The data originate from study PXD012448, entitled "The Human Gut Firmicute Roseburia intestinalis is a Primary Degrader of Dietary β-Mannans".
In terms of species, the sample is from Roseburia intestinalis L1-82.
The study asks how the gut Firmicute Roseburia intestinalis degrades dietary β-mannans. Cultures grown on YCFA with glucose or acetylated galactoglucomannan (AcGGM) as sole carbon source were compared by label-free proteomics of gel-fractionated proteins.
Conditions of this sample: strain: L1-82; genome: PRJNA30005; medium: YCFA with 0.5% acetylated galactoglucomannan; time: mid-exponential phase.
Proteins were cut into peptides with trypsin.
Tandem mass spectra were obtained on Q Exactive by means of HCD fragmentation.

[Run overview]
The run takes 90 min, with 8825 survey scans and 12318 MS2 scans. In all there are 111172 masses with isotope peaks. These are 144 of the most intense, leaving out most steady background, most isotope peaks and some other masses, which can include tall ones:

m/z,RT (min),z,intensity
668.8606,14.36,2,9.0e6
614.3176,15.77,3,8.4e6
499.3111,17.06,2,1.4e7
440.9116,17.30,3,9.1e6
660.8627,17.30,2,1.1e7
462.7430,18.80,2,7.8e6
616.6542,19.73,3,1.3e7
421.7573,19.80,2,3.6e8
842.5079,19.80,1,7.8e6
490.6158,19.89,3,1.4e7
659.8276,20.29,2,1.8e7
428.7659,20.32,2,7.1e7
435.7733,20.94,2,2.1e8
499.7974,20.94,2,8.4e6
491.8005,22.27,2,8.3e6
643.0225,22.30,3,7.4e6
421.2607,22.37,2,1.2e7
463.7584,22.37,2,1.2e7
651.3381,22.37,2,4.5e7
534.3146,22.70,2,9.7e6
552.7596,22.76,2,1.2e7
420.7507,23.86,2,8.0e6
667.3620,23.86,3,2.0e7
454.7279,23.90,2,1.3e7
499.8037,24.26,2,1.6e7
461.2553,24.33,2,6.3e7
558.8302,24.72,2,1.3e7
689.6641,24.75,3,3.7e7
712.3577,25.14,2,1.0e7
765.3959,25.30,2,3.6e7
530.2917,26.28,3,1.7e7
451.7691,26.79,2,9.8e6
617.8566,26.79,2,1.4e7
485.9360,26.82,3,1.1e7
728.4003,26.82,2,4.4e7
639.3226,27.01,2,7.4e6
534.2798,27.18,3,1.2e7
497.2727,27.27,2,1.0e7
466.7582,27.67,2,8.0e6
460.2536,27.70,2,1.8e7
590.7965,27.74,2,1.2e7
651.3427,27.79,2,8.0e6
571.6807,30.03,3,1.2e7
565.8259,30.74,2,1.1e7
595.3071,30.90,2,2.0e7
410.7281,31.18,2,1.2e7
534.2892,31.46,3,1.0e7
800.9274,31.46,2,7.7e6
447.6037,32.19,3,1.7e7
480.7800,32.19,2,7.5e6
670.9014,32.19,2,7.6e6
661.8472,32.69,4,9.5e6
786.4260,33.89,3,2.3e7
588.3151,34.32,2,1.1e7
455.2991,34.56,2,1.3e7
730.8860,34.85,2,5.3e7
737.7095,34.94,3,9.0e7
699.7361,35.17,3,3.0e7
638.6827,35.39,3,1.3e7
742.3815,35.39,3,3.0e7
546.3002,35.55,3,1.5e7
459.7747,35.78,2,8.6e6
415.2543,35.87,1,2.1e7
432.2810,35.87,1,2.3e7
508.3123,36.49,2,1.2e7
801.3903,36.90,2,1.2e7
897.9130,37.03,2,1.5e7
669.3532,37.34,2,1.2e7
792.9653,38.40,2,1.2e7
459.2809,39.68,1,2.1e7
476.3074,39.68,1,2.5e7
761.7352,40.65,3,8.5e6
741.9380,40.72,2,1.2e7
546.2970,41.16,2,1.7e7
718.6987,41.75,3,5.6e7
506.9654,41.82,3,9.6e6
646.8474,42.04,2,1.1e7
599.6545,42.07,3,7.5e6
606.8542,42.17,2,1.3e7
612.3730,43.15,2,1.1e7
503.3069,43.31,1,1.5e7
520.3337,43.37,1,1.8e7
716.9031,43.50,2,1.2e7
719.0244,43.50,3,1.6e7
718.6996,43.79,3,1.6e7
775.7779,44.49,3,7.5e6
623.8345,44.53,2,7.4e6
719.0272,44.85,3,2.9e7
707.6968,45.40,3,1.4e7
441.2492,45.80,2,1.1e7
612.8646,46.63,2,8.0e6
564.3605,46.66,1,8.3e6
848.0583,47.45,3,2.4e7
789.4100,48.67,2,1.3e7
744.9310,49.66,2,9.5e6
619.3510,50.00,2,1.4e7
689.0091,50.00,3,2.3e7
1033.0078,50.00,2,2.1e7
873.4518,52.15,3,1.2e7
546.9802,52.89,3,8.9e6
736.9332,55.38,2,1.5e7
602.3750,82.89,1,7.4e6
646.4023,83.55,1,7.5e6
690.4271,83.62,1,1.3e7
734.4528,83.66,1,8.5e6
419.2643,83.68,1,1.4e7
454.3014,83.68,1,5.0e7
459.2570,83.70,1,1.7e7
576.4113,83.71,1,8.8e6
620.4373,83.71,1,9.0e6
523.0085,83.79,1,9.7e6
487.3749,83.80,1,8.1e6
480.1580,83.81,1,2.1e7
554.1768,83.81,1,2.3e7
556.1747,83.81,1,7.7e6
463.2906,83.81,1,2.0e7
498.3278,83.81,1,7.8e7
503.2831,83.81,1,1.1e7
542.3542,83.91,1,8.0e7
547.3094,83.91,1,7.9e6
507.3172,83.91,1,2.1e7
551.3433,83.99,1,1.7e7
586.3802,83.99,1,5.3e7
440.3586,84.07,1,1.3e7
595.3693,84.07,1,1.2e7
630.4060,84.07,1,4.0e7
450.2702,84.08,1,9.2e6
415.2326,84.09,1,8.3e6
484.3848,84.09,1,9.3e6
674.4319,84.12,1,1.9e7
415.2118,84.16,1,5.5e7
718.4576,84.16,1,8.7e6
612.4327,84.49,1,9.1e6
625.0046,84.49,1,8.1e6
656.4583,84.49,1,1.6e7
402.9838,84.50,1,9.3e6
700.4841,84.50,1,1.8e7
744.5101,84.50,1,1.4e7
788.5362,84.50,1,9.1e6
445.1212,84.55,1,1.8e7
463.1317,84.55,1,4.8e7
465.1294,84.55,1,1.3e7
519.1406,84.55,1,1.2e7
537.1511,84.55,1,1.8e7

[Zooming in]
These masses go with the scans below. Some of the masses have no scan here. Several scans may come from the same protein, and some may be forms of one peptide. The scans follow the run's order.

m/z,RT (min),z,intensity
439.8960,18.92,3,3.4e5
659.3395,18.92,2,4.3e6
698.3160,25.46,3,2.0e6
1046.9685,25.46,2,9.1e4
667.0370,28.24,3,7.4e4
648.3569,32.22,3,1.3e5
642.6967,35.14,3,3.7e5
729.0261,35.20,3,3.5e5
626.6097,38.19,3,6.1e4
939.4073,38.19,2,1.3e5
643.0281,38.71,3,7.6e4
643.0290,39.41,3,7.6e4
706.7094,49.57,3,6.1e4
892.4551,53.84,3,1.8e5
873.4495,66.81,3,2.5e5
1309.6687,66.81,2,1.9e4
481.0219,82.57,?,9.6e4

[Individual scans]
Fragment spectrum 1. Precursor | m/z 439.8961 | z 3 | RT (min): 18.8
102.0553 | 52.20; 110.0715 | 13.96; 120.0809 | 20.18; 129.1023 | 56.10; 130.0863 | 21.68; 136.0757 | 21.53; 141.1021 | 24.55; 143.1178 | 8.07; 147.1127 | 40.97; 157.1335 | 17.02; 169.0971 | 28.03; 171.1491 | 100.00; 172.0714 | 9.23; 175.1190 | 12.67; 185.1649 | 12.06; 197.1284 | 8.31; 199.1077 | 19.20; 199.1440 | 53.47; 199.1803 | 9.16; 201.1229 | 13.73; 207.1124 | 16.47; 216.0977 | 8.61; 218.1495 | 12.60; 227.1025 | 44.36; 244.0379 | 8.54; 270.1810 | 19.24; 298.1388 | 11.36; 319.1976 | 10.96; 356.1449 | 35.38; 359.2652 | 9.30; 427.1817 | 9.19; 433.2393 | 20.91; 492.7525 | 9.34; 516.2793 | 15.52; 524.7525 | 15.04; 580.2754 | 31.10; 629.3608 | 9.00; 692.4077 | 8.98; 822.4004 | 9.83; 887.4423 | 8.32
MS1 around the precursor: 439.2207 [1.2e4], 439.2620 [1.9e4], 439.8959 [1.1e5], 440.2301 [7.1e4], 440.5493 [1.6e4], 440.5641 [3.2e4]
Peaks accounted for:
171.1491: a2
129.1023: y1-H2O
199.1440: b2
102.0553: immonium E
227.1025: internal PE
147.1127: y1
356.1449: internal PEE
580.2754: y5
169.0971: internal AP
141.1021: internal AP-CO
130.0863: y1-NH3
433.2393: y4
270.1810: b3
199.1077: internal PE-CO
516.2793: y5-CH4SO
524.7525: y9++
201.1229: y2-NH3
218.1495: y2
298.1388: internal APE
319.1976: y3
822.4004: y7
492.7525: y9-CH4SO++
427.1817: internal APEE
629.3608: y6-CH4SO
216.0977: internal NT
887.4423: y8-CH4SO
Candidates:
  VVAPEELM[Oxidation]NTAK, probability 99%
Source protein: short-chain-enoyl-CoA hydratase (crt, C7G753)

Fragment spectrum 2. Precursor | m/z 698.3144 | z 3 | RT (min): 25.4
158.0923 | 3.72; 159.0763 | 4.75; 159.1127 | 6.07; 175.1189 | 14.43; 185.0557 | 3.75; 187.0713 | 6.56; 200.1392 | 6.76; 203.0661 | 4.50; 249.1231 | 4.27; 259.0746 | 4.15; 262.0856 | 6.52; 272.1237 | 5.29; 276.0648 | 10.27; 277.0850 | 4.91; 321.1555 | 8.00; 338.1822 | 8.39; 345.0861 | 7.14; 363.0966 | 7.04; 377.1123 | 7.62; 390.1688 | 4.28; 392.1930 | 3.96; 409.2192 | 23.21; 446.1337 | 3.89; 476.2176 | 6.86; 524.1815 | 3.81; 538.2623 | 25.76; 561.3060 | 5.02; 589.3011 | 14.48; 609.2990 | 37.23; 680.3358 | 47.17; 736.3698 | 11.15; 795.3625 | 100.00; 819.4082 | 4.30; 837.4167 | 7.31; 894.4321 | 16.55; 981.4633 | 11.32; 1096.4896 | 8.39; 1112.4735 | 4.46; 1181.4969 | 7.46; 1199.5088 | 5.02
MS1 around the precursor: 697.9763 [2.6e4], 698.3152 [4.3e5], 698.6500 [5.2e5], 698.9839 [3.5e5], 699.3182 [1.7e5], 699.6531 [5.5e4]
Peaks accounted for:
795.3625: y7
680.3358: y6
609.2990: y5
538.2623: y4
409.2192: y3
894.4321: y8
589.3011: b5
175.1189: y1
981.4633: y9
736.3698: b6
276.0648: internal C[Carbamidomethyl]D
338.1822: y2
1096.4896: y10
321.1555: y2-NH3
377.1123: internal TC[Carbamidomethyl]D
1181.4969: b10-H2O
837.4167: b7
345.0861: internal C[Carbamidomethyl]DS-H2O
363.0966: internal C[Carbamidomethyl]DS
476.2176: b4
200.1392: b2
187.0713: internal DA
262.0856: internal TC[Carbamidomethyl]
272.1237: internal AAE
561.3060: a5
1199.5088: b10
277.0850: internal EM[Oxidation]
159.0763: internal DA-CO
203.0661: internal DS
1112.4735: b9
819.4082: b7-H2O
390.1688: internal EM[Oxidation]I
249.1231: internal FT
259.0746: internal EM[Oxidation]-H2O
392.1930: y3-NH3
524.1815: internal FTC[Carbamidomethyl]D
185.0557: internal DS-H2O
158.0923: y1-NH3
Candidates:
  AKEM[Oxidation]IFTC[Carbamidomethyl]DSVDAAEAYR, probability 99%
Source protein: short-chain-enoyl-CoA hydratase (crt, C7G753)

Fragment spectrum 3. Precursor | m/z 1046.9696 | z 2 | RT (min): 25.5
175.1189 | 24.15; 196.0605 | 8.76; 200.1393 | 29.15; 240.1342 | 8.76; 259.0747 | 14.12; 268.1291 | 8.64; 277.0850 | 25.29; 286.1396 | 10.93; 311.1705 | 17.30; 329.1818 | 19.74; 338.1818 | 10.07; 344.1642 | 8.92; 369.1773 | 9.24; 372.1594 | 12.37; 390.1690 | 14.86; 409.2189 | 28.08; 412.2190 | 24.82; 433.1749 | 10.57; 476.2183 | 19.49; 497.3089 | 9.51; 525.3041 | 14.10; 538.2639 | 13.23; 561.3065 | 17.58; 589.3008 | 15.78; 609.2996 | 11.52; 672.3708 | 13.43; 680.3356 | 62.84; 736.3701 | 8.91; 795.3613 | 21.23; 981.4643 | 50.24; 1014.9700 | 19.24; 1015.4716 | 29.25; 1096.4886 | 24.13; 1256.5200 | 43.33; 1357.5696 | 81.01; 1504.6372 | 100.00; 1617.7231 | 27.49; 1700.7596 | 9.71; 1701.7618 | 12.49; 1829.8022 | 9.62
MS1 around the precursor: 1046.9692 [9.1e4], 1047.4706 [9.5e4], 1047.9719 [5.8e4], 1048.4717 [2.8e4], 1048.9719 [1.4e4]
Same neutral mass as scan 2, at another charge and at about the same time. The peaks in common include scan 2's y2, y3, y4, y5, y6, y7, y9 and y10.
Peaks accounted for:
1504.6372: y13
1357.5696: y12
680.3356: y6
981.4643: y9
1256.5200: y11
1015.4716: p-CH4SO++ isotope
200.1393: b2
409.2189: y3
1617.7231: y14
277.0850: internal EM[Oxidation]
412.2190: b4-CH4SO
175.1189: y1
1096.4886: y10
795.3613: y7
329.1818: b3
476.2183: b4
1014.9700: p-CH4SO++
561.3065: a5
311.1705: b3-H2O
589.3008: b5
390.1690: internal EM[Oxidation]I
259.0747: internal EM[Oxidation]-H2O
525.3041: b5-CH4SO
672.3708: b6-CH4SO
538.2639: y4
1701.7618: y15-CH4SO isotope
372.1594: internal EM[Oxidation]I-H2O
609.2996: y5
286.1396: internal VDA
338.1818: y2
1700.7596: y15-CH4SO
1829.8022: y16-CH4SO
736.3701: b6
Candidates:
  AKEM[Oxidation]IFTC[Carbamidomethyl]DSVDAAEAYR, probability 99%
Source protein: short-chain-enoyl-CoA hydratase (crt, C7G753)

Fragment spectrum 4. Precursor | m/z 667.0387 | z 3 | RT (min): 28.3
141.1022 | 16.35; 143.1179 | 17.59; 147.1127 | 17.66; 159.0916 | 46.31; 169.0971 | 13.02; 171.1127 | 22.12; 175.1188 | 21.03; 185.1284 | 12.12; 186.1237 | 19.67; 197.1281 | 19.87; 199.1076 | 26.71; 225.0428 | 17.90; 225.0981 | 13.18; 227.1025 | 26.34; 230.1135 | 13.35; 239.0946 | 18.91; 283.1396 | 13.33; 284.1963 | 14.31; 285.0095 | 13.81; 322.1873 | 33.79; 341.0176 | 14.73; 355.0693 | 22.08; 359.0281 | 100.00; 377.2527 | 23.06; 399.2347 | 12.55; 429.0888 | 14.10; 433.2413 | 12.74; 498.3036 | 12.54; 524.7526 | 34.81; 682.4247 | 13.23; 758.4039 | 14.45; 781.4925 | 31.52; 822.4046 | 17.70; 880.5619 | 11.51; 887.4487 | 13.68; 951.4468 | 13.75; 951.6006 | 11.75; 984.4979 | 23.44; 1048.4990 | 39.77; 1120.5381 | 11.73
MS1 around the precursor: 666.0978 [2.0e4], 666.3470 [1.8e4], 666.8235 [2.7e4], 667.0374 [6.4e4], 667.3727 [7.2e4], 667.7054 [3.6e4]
Relative to scan 1, this peptide measures about 681.43 Da heavier. The peaks in common include that scan's y1, y4, y7 and y9++. Shifted by that mass: that scan's b2 to 880.5619 (b8 here), b3 to 951.6006 (b9 here).
Peaks accounted for:
1048.4990: y9
524.7526: y9++
781.4925: b7
984.4979: y9-CH4SO
171.1127: b2
822.4046: y7
147.1127: y1
143.1179: a2
758.4039: y7-CH4SO
284.1963: b3
951.4468: y8
887.4487: y8-CH4SO
682.4247: b6
433.2413: y4
399.2347: internal VNK[Carbamidomethyl]
498.3036: internal VNK[Carbamidomethyl]V
951.6006: b9
880.5619: b8
Candidates:
  IGLVNK[Carbamidomethyl]VVAPEELM[Oxidation]NTAK, probability 65%
Source protein: short-chain-enoyl-CoA hydratase (crt, C7G753), if the peptide is right

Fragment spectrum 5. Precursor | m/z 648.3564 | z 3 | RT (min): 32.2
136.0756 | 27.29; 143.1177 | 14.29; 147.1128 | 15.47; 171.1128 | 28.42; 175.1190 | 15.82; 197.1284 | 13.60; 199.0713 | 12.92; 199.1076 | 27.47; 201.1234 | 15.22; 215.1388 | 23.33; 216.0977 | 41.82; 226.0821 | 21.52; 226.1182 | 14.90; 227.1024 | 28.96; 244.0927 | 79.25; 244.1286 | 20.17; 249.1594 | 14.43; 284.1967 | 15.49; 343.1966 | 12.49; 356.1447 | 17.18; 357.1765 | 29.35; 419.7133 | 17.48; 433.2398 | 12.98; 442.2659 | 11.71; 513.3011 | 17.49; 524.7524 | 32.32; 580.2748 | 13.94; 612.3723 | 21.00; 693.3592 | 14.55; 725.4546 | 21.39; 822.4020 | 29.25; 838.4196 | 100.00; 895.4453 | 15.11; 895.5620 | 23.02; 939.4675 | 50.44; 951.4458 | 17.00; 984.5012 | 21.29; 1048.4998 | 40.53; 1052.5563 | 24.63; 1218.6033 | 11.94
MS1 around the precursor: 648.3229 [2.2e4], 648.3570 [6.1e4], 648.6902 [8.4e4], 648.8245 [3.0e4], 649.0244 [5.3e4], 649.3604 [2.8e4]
Relative to scan 1, the neutral mass is about 625.38 Da heavier. Shared peaks include that scan's y1, y4, y5, y7 and y9++. Shifted by that mass: scan 1's b3 to 895.5620 (b9 here).
Peaks accounted for:
1048.4998: y9
524.7524: y9++
822.4020: y7
171.1128: b2
895.5620: b9
725.4546: b7
984.5012: y9-CH4SO
356.1447: internal PEE
951.4458: y8
284.1967: b3
147.1128: y1
201.1234: y2-NH3
693.3592: y6
143.1177: a2
580.2748: y5
433.2398: y4
343.1966: internal VN[Deamidated]K
1218.6033: y11
442.2659: internal VN[Deamidated]KV
Candidates:
  IGLVN[Deamidated]KVVAPEELM[Oxidation]NTAK, probability 90%
Source protein: short-chain-enoyl-CoA hydratase (crt, C7G753)

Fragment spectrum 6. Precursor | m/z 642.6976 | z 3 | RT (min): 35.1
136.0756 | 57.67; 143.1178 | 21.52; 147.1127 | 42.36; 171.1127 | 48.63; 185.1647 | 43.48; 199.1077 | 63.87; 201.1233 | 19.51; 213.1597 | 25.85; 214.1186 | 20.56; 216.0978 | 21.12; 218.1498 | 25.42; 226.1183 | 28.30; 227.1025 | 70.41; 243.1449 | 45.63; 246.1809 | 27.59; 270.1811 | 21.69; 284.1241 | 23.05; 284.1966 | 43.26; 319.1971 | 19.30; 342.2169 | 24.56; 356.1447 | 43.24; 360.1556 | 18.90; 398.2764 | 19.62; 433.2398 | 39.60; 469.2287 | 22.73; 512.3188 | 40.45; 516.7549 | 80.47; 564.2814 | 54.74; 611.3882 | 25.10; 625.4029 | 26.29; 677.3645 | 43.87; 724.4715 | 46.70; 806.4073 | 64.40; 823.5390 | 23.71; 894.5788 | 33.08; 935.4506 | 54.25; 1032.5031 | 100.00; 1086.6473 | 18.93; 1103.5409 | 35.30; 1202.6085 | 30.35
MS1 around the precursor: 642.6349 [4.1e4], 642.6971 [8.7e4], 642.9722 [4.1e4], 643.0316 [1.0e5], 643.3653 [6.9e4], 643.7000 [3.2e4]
Compared with scan 5, this peptide measures about 16.98 Da lighter. The peaks in common include scan 5's b2, b3, y1 and y4.
Peaks accounted for:
1032.5031: y9
516.7549: y9++
227.1025: internal PE
806.4073: y7
199.1077: internal PE-CO
564.2814: y5
935.4506: y8
171.1127: b2
724.4715: b7
243.1449: internal NK
677.3645: y6
185.1647: internal LV-CO
284.1966: b3
356.1447: internal PEE
147.1127: y1
433.2398: y4
1103.5409: y10
894.5788: b9
1202.6085: y11
625.4029: b6
213.1597: internal LV
218.1498: y2
823.5390: b8
469.2287: internal PEEL
270.1811: internal GLV
143.1178: a2
216.0978: internal NT
214.1186: internal VN
398.2764: internal KVVA
201.1233: y2-NH3
319.1971: y3
Candidates:
  IGLVNKVVAPEELMNTAK, probability 99%
Source protein: short-chain-enoyl-CoA hydratase (crt, C7G753)

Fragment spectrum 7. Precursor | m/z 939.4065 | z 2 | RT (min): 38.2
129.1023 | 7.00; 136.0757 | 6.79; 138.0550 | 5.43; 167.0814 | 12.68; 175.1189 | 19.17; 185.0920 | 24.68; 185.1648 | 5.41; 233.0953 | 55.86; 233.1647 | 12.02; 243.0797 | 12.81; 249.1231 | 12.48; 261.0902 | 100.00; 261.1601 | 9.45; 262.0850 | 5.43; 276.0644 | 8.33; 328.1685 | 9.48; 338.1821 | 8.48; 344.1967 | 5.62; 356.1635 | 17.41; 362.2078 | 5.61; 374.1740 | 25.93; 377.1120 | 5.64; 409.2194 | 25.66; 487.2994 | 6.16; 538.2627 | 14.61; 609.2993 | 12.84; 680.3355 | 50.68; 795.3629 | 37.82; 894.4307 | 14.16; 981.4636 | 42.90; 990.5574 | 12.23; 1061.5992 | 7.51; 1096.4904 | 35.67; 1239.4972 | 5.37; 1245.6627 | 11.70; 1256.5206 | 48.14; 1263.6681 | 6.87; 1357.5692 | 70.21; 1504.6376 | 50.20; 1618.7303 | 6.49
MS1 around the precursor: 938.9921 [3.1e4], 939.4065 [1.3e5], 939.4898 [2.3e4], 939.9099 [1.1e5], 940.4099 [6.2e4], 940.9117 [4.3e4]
Compared with scan 2, this peptide measures about 215.12 Da lighter. The peaks in common include that scan's y3, y4, y5, y6, y7, y8, y9 and y10. Moved by the same mass: scan 2's b4 to 261.0902 (b2 here), b5 to 374.1740 (b3 here).
Peaks accounted for:
261.0902: b2
1357.5692: y12
233.0953: a2
680.3355: y6
1504.6376: y13
1256.5206: y11
981.4636: y9
795.3629: y7
1096.4904: y10
374.1740: b3
409.2194: y3
175.1189: y1
356.1635: b3-H2O
538.2627: y4
894.4307: y8
609.2993: y5
243.0797: b2-H2O
249.1231: internal FT
233.1647: internal IF-CO
261.1601: internal IF
338.1821: y2
276.0644: internal C[Carbamidomethyl]D
136.0757: immonium Y
377.1120: internal TC[Carbamidomethyl]D
344.1967: internal IFT-H2O
362.2078: internal IFT
262.0850: internal TC[Carbamidomethyl]
1239.4972: y11-NH3
Candidates:
  EMIFTC[Carbamidomethyl]DSVDAAEAYR, probability 99%
Source protein: short-chain-enoyl-CoA hydratase (crt, C7G753)

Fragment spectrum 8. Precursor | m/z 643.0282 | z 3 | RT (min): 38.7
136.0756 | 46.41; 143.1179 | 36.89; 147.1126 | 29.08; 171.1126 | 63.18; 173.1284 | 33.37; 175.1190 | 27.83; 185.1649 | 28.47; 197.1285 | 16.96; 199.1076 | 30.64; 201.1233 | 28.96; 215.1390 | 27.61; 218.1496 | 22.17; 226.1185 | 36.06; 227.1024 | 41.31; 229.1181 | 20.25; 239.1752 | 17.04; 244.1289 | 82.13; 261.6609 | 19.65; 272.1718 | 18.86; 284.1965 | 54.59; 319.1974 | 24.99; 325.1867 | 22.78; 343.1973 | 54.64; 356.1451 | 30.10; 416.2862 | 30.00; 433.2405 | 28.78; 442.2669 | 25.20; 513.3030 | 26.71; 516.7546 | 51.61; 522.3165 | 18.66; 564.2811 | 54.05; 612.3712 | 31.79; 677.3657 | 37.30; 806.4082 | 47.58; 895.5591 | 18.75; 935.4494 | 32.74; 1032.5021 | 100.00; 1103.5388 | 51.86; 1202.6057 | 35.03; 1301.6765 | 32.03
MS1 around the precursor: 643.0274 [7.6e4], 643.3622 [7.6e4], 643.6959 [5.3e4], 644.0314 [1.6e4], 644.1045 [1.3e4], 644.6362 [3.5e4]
Compared with scan 6, the neutral mass is about 0.99 Da heavier. The peaks in common include scan 6's y5, y6, y7, y8, y9, y9++, y10 and y11. Shifted by that mass: scan 6's b9 to 895.5591.
Peaks accounted for:
1032.5021: y9
244.1289: internal N[Deamidated]K
171.1126: b2
343.1973: internal VN[Deamidated]K
284.1965: b3
564.2811: y5
1103.5388: y10
516.7546: y9++
806.4082: y7
227.1024: internal PE
677.3657: y6
143.1179: a2
1202.6057: y11
935.4494: y8
1301.6765: y12
199.1076: internal PE-CO
356.1451: internal PEE
147.1126: y1
201.1233: y2-NH3
433.2405: y4
442.2669: internal VN[Deamidated]KV
319.1974: y3
218.1496: y2
895.5591: b9
Candidates:
  IGLVN[Deamidated]KVVAPEELMNTAK, probability 70%
Source protein: short-chain-enoyl-CoA hydratase (crt, C7G753), if the peptide is right

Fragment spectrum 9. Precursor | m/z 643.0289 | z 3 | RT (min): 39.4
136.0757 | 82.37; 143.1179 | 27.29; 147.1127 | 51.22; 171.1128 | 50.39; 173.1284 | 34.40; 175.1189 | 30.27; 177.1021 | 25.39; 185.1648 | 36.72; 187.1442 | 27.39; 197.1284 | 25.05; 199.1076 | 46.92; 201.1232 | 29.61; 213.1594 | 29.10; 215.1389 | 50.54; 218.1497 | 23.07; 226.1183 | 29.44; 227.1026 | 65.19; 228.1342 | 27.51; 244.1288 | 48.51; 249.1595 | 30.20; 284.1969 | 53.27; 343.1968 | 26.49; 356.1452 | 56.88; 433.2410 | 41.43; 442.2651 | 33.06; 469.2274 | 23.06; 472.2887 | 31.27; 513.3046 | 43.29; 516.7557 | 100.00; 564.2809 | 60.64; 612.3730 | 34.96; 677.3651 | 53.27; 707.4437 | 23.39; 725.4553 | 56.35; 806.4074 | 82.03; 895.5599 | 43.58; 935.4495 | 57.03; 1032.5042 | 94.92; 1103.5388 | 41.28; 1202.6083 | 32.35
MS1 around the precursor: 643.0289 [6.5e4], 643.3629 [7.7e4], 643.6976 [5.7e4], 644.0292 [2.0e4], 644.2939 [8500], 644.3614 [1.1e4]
Compared with scan 6, this peptide measures about 0.99 Da heavier. The peaks in common include that scan's y5, y6, y7, y8, y9, y9++, y10 and y11. Moved by the same mass: scan 6's b7 to 725.4553, b9 to 895.5599.
Peaks accounted for:
516.7557: y9++
1032.5042: y9
806.4074: y7
227.1026: internal PE
564.2809: y5
935.4495: y8
356.1452: internal PEE
725.4553: b7
284.1969: b3
677.3651: y6
147.1127: y1
171.1128: b2
244.1288: internal N[Deamidated]K
199.1076: internal PE-CO
895.5599: b9
433.2410: y4
1103.5388: y10
185.1648: internal LV-CO
442.2651: internal VN[Deamidated]KV
1202.6083: y11
201.1232: y2-NH3
213.1594: internal LV
143.1179: a2
343.1968: internal VN[Deamidated]K
707.4437: b7-H2O
218.1497: y2
469.2274: internal PEEL
Candidates:
  IGLVN[Deamidated]KVVAPEELMNTAK, probability 95%
Source protein: short-chain-enoyl-CoA hydratase (crt, C7G753)

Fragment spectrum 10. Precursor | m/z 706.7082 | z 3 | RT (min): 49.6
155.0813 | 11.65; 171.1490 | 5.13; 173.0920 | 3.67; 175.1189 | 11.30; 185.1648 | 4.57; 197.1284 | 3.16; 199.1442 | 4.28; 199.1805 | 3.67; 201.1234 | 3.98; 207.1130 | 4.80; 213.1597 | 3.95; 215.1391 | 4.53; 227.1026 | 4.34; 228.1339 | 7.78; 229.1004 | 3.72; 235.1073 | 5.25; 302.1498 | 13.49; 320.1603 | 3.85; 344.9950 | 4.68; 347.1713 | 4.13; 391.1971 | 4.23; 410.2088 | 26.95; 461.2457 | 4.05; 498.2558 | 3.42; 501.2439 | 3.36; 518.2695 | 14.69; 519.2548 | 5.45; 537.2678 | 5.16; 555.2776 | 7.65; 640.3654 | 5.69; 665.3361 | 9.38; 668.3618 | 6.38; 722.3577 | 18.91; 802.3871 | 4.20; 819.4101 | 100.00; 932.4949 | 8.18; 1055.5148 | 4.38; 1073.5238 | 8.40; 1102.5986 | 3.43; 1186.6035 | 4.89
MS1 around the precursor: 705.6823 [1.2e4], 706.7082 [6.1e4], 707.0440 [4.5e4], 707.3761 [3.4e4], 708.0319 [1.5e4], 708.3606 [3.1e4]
Peaks accounted for:
819.4101: y8
410.2088: y8++
722.3577: y7
518.2695: y5
302.1498: b3-H2O
155.0813: b2-H2O
175.1189: y1
665.3361: y6
1073.5238: b11
932.4949: y9
228.1339: internal GLG
555.2776: internal PETGLG
519.2548: b5
1186.6035: b12
1055.5148: b11-H2O
227.1026: internal PE
391.1971: b4
802.3871: y8-NH3
347.1713: internal FAQ
461.2457: y4
320.1603: b3
173.0920: b2
1102.5986: y11
498.2558: internal PETGL
501.2439: b5-H2O
Candidates:
  ATFAQPETGLGIIPGFGGTQR, probability 99%
Source protein: short-chain-enoyl-CoA hydratase (crt, C7G753)

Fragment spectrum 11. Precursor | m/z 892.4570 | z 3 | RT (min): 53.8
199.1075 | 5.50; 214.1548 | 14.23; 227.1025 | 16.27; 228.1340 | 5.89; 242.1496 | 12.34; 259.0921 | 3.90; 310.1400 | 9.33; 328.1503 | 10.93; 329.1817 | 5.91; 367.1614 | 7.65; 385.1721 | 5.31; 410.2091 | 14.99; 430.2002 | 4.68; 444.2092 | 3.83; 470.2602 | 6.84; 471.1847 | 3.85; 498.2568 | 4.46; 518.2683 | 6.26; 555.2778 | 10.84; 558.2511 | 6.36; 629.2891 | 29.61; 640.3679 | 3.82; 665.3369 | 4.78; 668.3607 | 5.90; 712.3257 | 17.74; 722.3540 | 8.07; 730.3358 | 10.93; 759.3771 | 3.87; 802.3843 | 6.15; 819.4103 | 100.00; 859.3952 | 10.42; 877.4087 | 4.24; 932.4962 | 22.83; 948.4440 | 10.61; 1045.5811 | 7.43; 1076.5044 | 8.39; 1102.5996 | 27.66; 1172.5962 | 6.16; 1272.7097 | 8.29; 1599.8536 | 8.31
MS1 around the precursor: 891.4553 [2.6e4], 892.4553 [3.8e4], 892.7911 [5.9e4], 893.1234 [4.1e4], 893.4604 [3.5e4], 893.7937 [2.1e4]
Against scan 10, this peptide measures about 557.25 Da heavier. Recurring here: scan 10's y5, y6, y7, y8, y8++, y9 and y11. Shifted by that mass: scan 10's b2 to 730.3358 (b7 here), b3 to 877.4087 (b8 here), b4 to 948.4440 (b9 here), b5 to 1076.5044 (b10 here).
Peaks accounted for:
819.4103: y8
629.2891: b6
1102.5996: y11
932.4962: y9
712.3257: b7-H2O
227.1025: internal PE
410.2091: y8++
214.1548: a2
242.1496: b2
328.1503: internal PET
730.3358: b7
555.2778: internal PETGLG
948.4440: b9
859.3952: b8-H2O
310.1400: internal PET-H2O
1076.5044: b10
1599.8536: y16
1272.7097: y13
722.3540: y7
1045.5811: y10
558.2511: b5
518.2683: y5
802.3843: y8-NH3
329.1817: b3
228.1340: internal GLG
199.1075: internal PE-CO
385.1721: internal PETG
665.3369: y6
498.2568: internal PETGL
877.4087: b8
444.2092: b4
Candidates:
  [Carbamidomethyl]-IASDNATFAQPETGLGIIPGFGGTQR, probability 70%
Source protein: short-chain-enoyl-CoA hydratase (crt, C7G753), if the peptide is right

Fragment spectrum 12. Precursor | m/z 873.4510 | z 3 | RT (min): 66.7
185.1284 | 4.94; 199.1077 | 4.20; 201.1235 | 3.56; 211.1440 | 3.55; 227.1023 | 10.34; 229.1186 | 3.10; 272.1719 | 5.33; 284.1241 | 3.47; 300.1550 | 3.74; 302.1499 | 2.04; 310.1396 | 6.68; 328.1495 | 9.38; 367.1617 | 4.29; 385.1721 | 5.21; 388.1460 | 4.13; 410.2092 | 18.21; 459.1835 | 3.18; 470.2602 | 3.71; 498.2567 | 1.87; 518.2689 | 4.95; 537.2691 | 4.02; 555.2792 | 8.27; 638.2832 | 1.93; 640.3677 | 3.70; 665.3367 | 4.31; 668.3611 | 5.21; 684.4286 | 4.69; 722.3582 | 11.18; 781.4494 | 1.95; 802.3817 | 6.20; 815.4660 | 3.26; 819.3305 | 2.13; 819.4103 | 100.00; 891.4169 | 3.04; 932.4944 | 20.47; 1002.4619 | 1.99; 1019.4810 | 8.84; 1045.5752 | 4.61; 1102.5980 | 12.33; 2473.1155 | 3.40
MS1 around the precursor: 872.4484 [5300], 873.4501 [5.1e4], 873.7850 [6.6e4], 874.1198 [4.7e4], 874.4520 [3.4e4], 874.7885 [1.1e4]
Compared with scan 10, the neutral mass is about 500.23 Da heavier. The peaks in common include scan 10's y5, y6, y7, y8, y8++, y9 and y11. Moved by the same mass: scan 10's b4 to 891.4169 (b9 here), b5 to 1019.4810 (b10 here).
Peaks accounted for:
819.4103: y8
932.4944: y9
410.2092: y8++
1102.5980: y11
722.3582: y7
227.1023: internal PE
328.1495: internal PET
1019.4810: b10
555.2792: internal PETGLG
310.1396: internal PET-H2O
385.1721: internal PETG
518.2689: y5
185.1284: b2
1045.5752: y10
665.3367: y6
199.1077: internal PE-CO
388.1460: internal ASDN
211.1440: internal IP
891.4169: b9
302.1499: internal PGF
1002.4619: b10-NH3
498.2567: internal PETGL
Candidates:
  IASDNATFAQPETGLGIIPGFGGTQR, probability 90%
Source protein: short-chain-enoyl-CoA hydratase (crt, C7G753)

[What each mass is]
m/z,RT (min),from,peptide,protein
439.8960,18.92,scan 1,VVAPEELM[Oxidation]NTAK,crt
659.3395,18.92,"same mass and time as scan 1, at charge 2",VVAPEELM[Oxidation]NTAK,crt
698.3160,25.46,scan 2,AKEM[Oxidation]IFTC[Carbamidomethyl]DSVDAAEAYR,crt
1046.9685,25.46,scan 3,AKEM[Oxidation]IFTC[Carbamidomethyl]DSVDAAEAYR,crt
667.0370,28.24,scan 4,IGLVNK[Carbamidomethyl]VVAPEELM[Oxidation]NTAK (uncertain),"crt, if the peptide is right"
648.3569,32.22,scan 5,IGLVN[Deamidated]KVVAPEELM[Oxidation]NTAK,crt
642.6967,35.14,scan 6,IGLVNKVVAPEELMNTAK,crt
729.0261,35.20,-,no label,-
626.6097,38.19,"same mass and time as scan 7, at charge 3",EMIFTC[Carbamidomethyl]DSVDAAEAYR,crt
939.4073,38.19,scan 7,EMIFTC[Carbamidomethyl]DSVDAAEAYR,crt
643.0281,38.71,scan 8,IGLVN[Deamidated]KVVAPEELMNTAK (uncertain),"crt, if the peptide is right"
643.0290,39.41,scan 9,IGLVN[Deamidated]KVVAPEELMNTAK,crt
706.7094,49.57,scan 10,ATFAQPETGLGIIPGFGGTQR,crt
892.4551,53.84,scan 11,[Carbamidomethyl]-IASDNATFAQPETGLGIIPGFGGTQR (uncertain),"crt, if the peptide is right"
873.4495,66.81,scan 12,IASDNATFAQPETGLGIIPGFGGTQR,crt
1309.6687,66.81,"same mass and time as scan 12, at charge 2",IASDNATFAQPETGLGIIPGFGGTQR,crt
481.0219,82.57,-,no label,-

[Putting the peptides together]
- Scans 1, 2, 3, 5, 6, 7, 9, 10 and 12: 6 peptides of short-chain-enoyl-CoA hydratase (crt, C7G753). These scans cover residues 130-155 and 165-200 of its 267 residues. Scans 4, 8 and 11 may belong here too.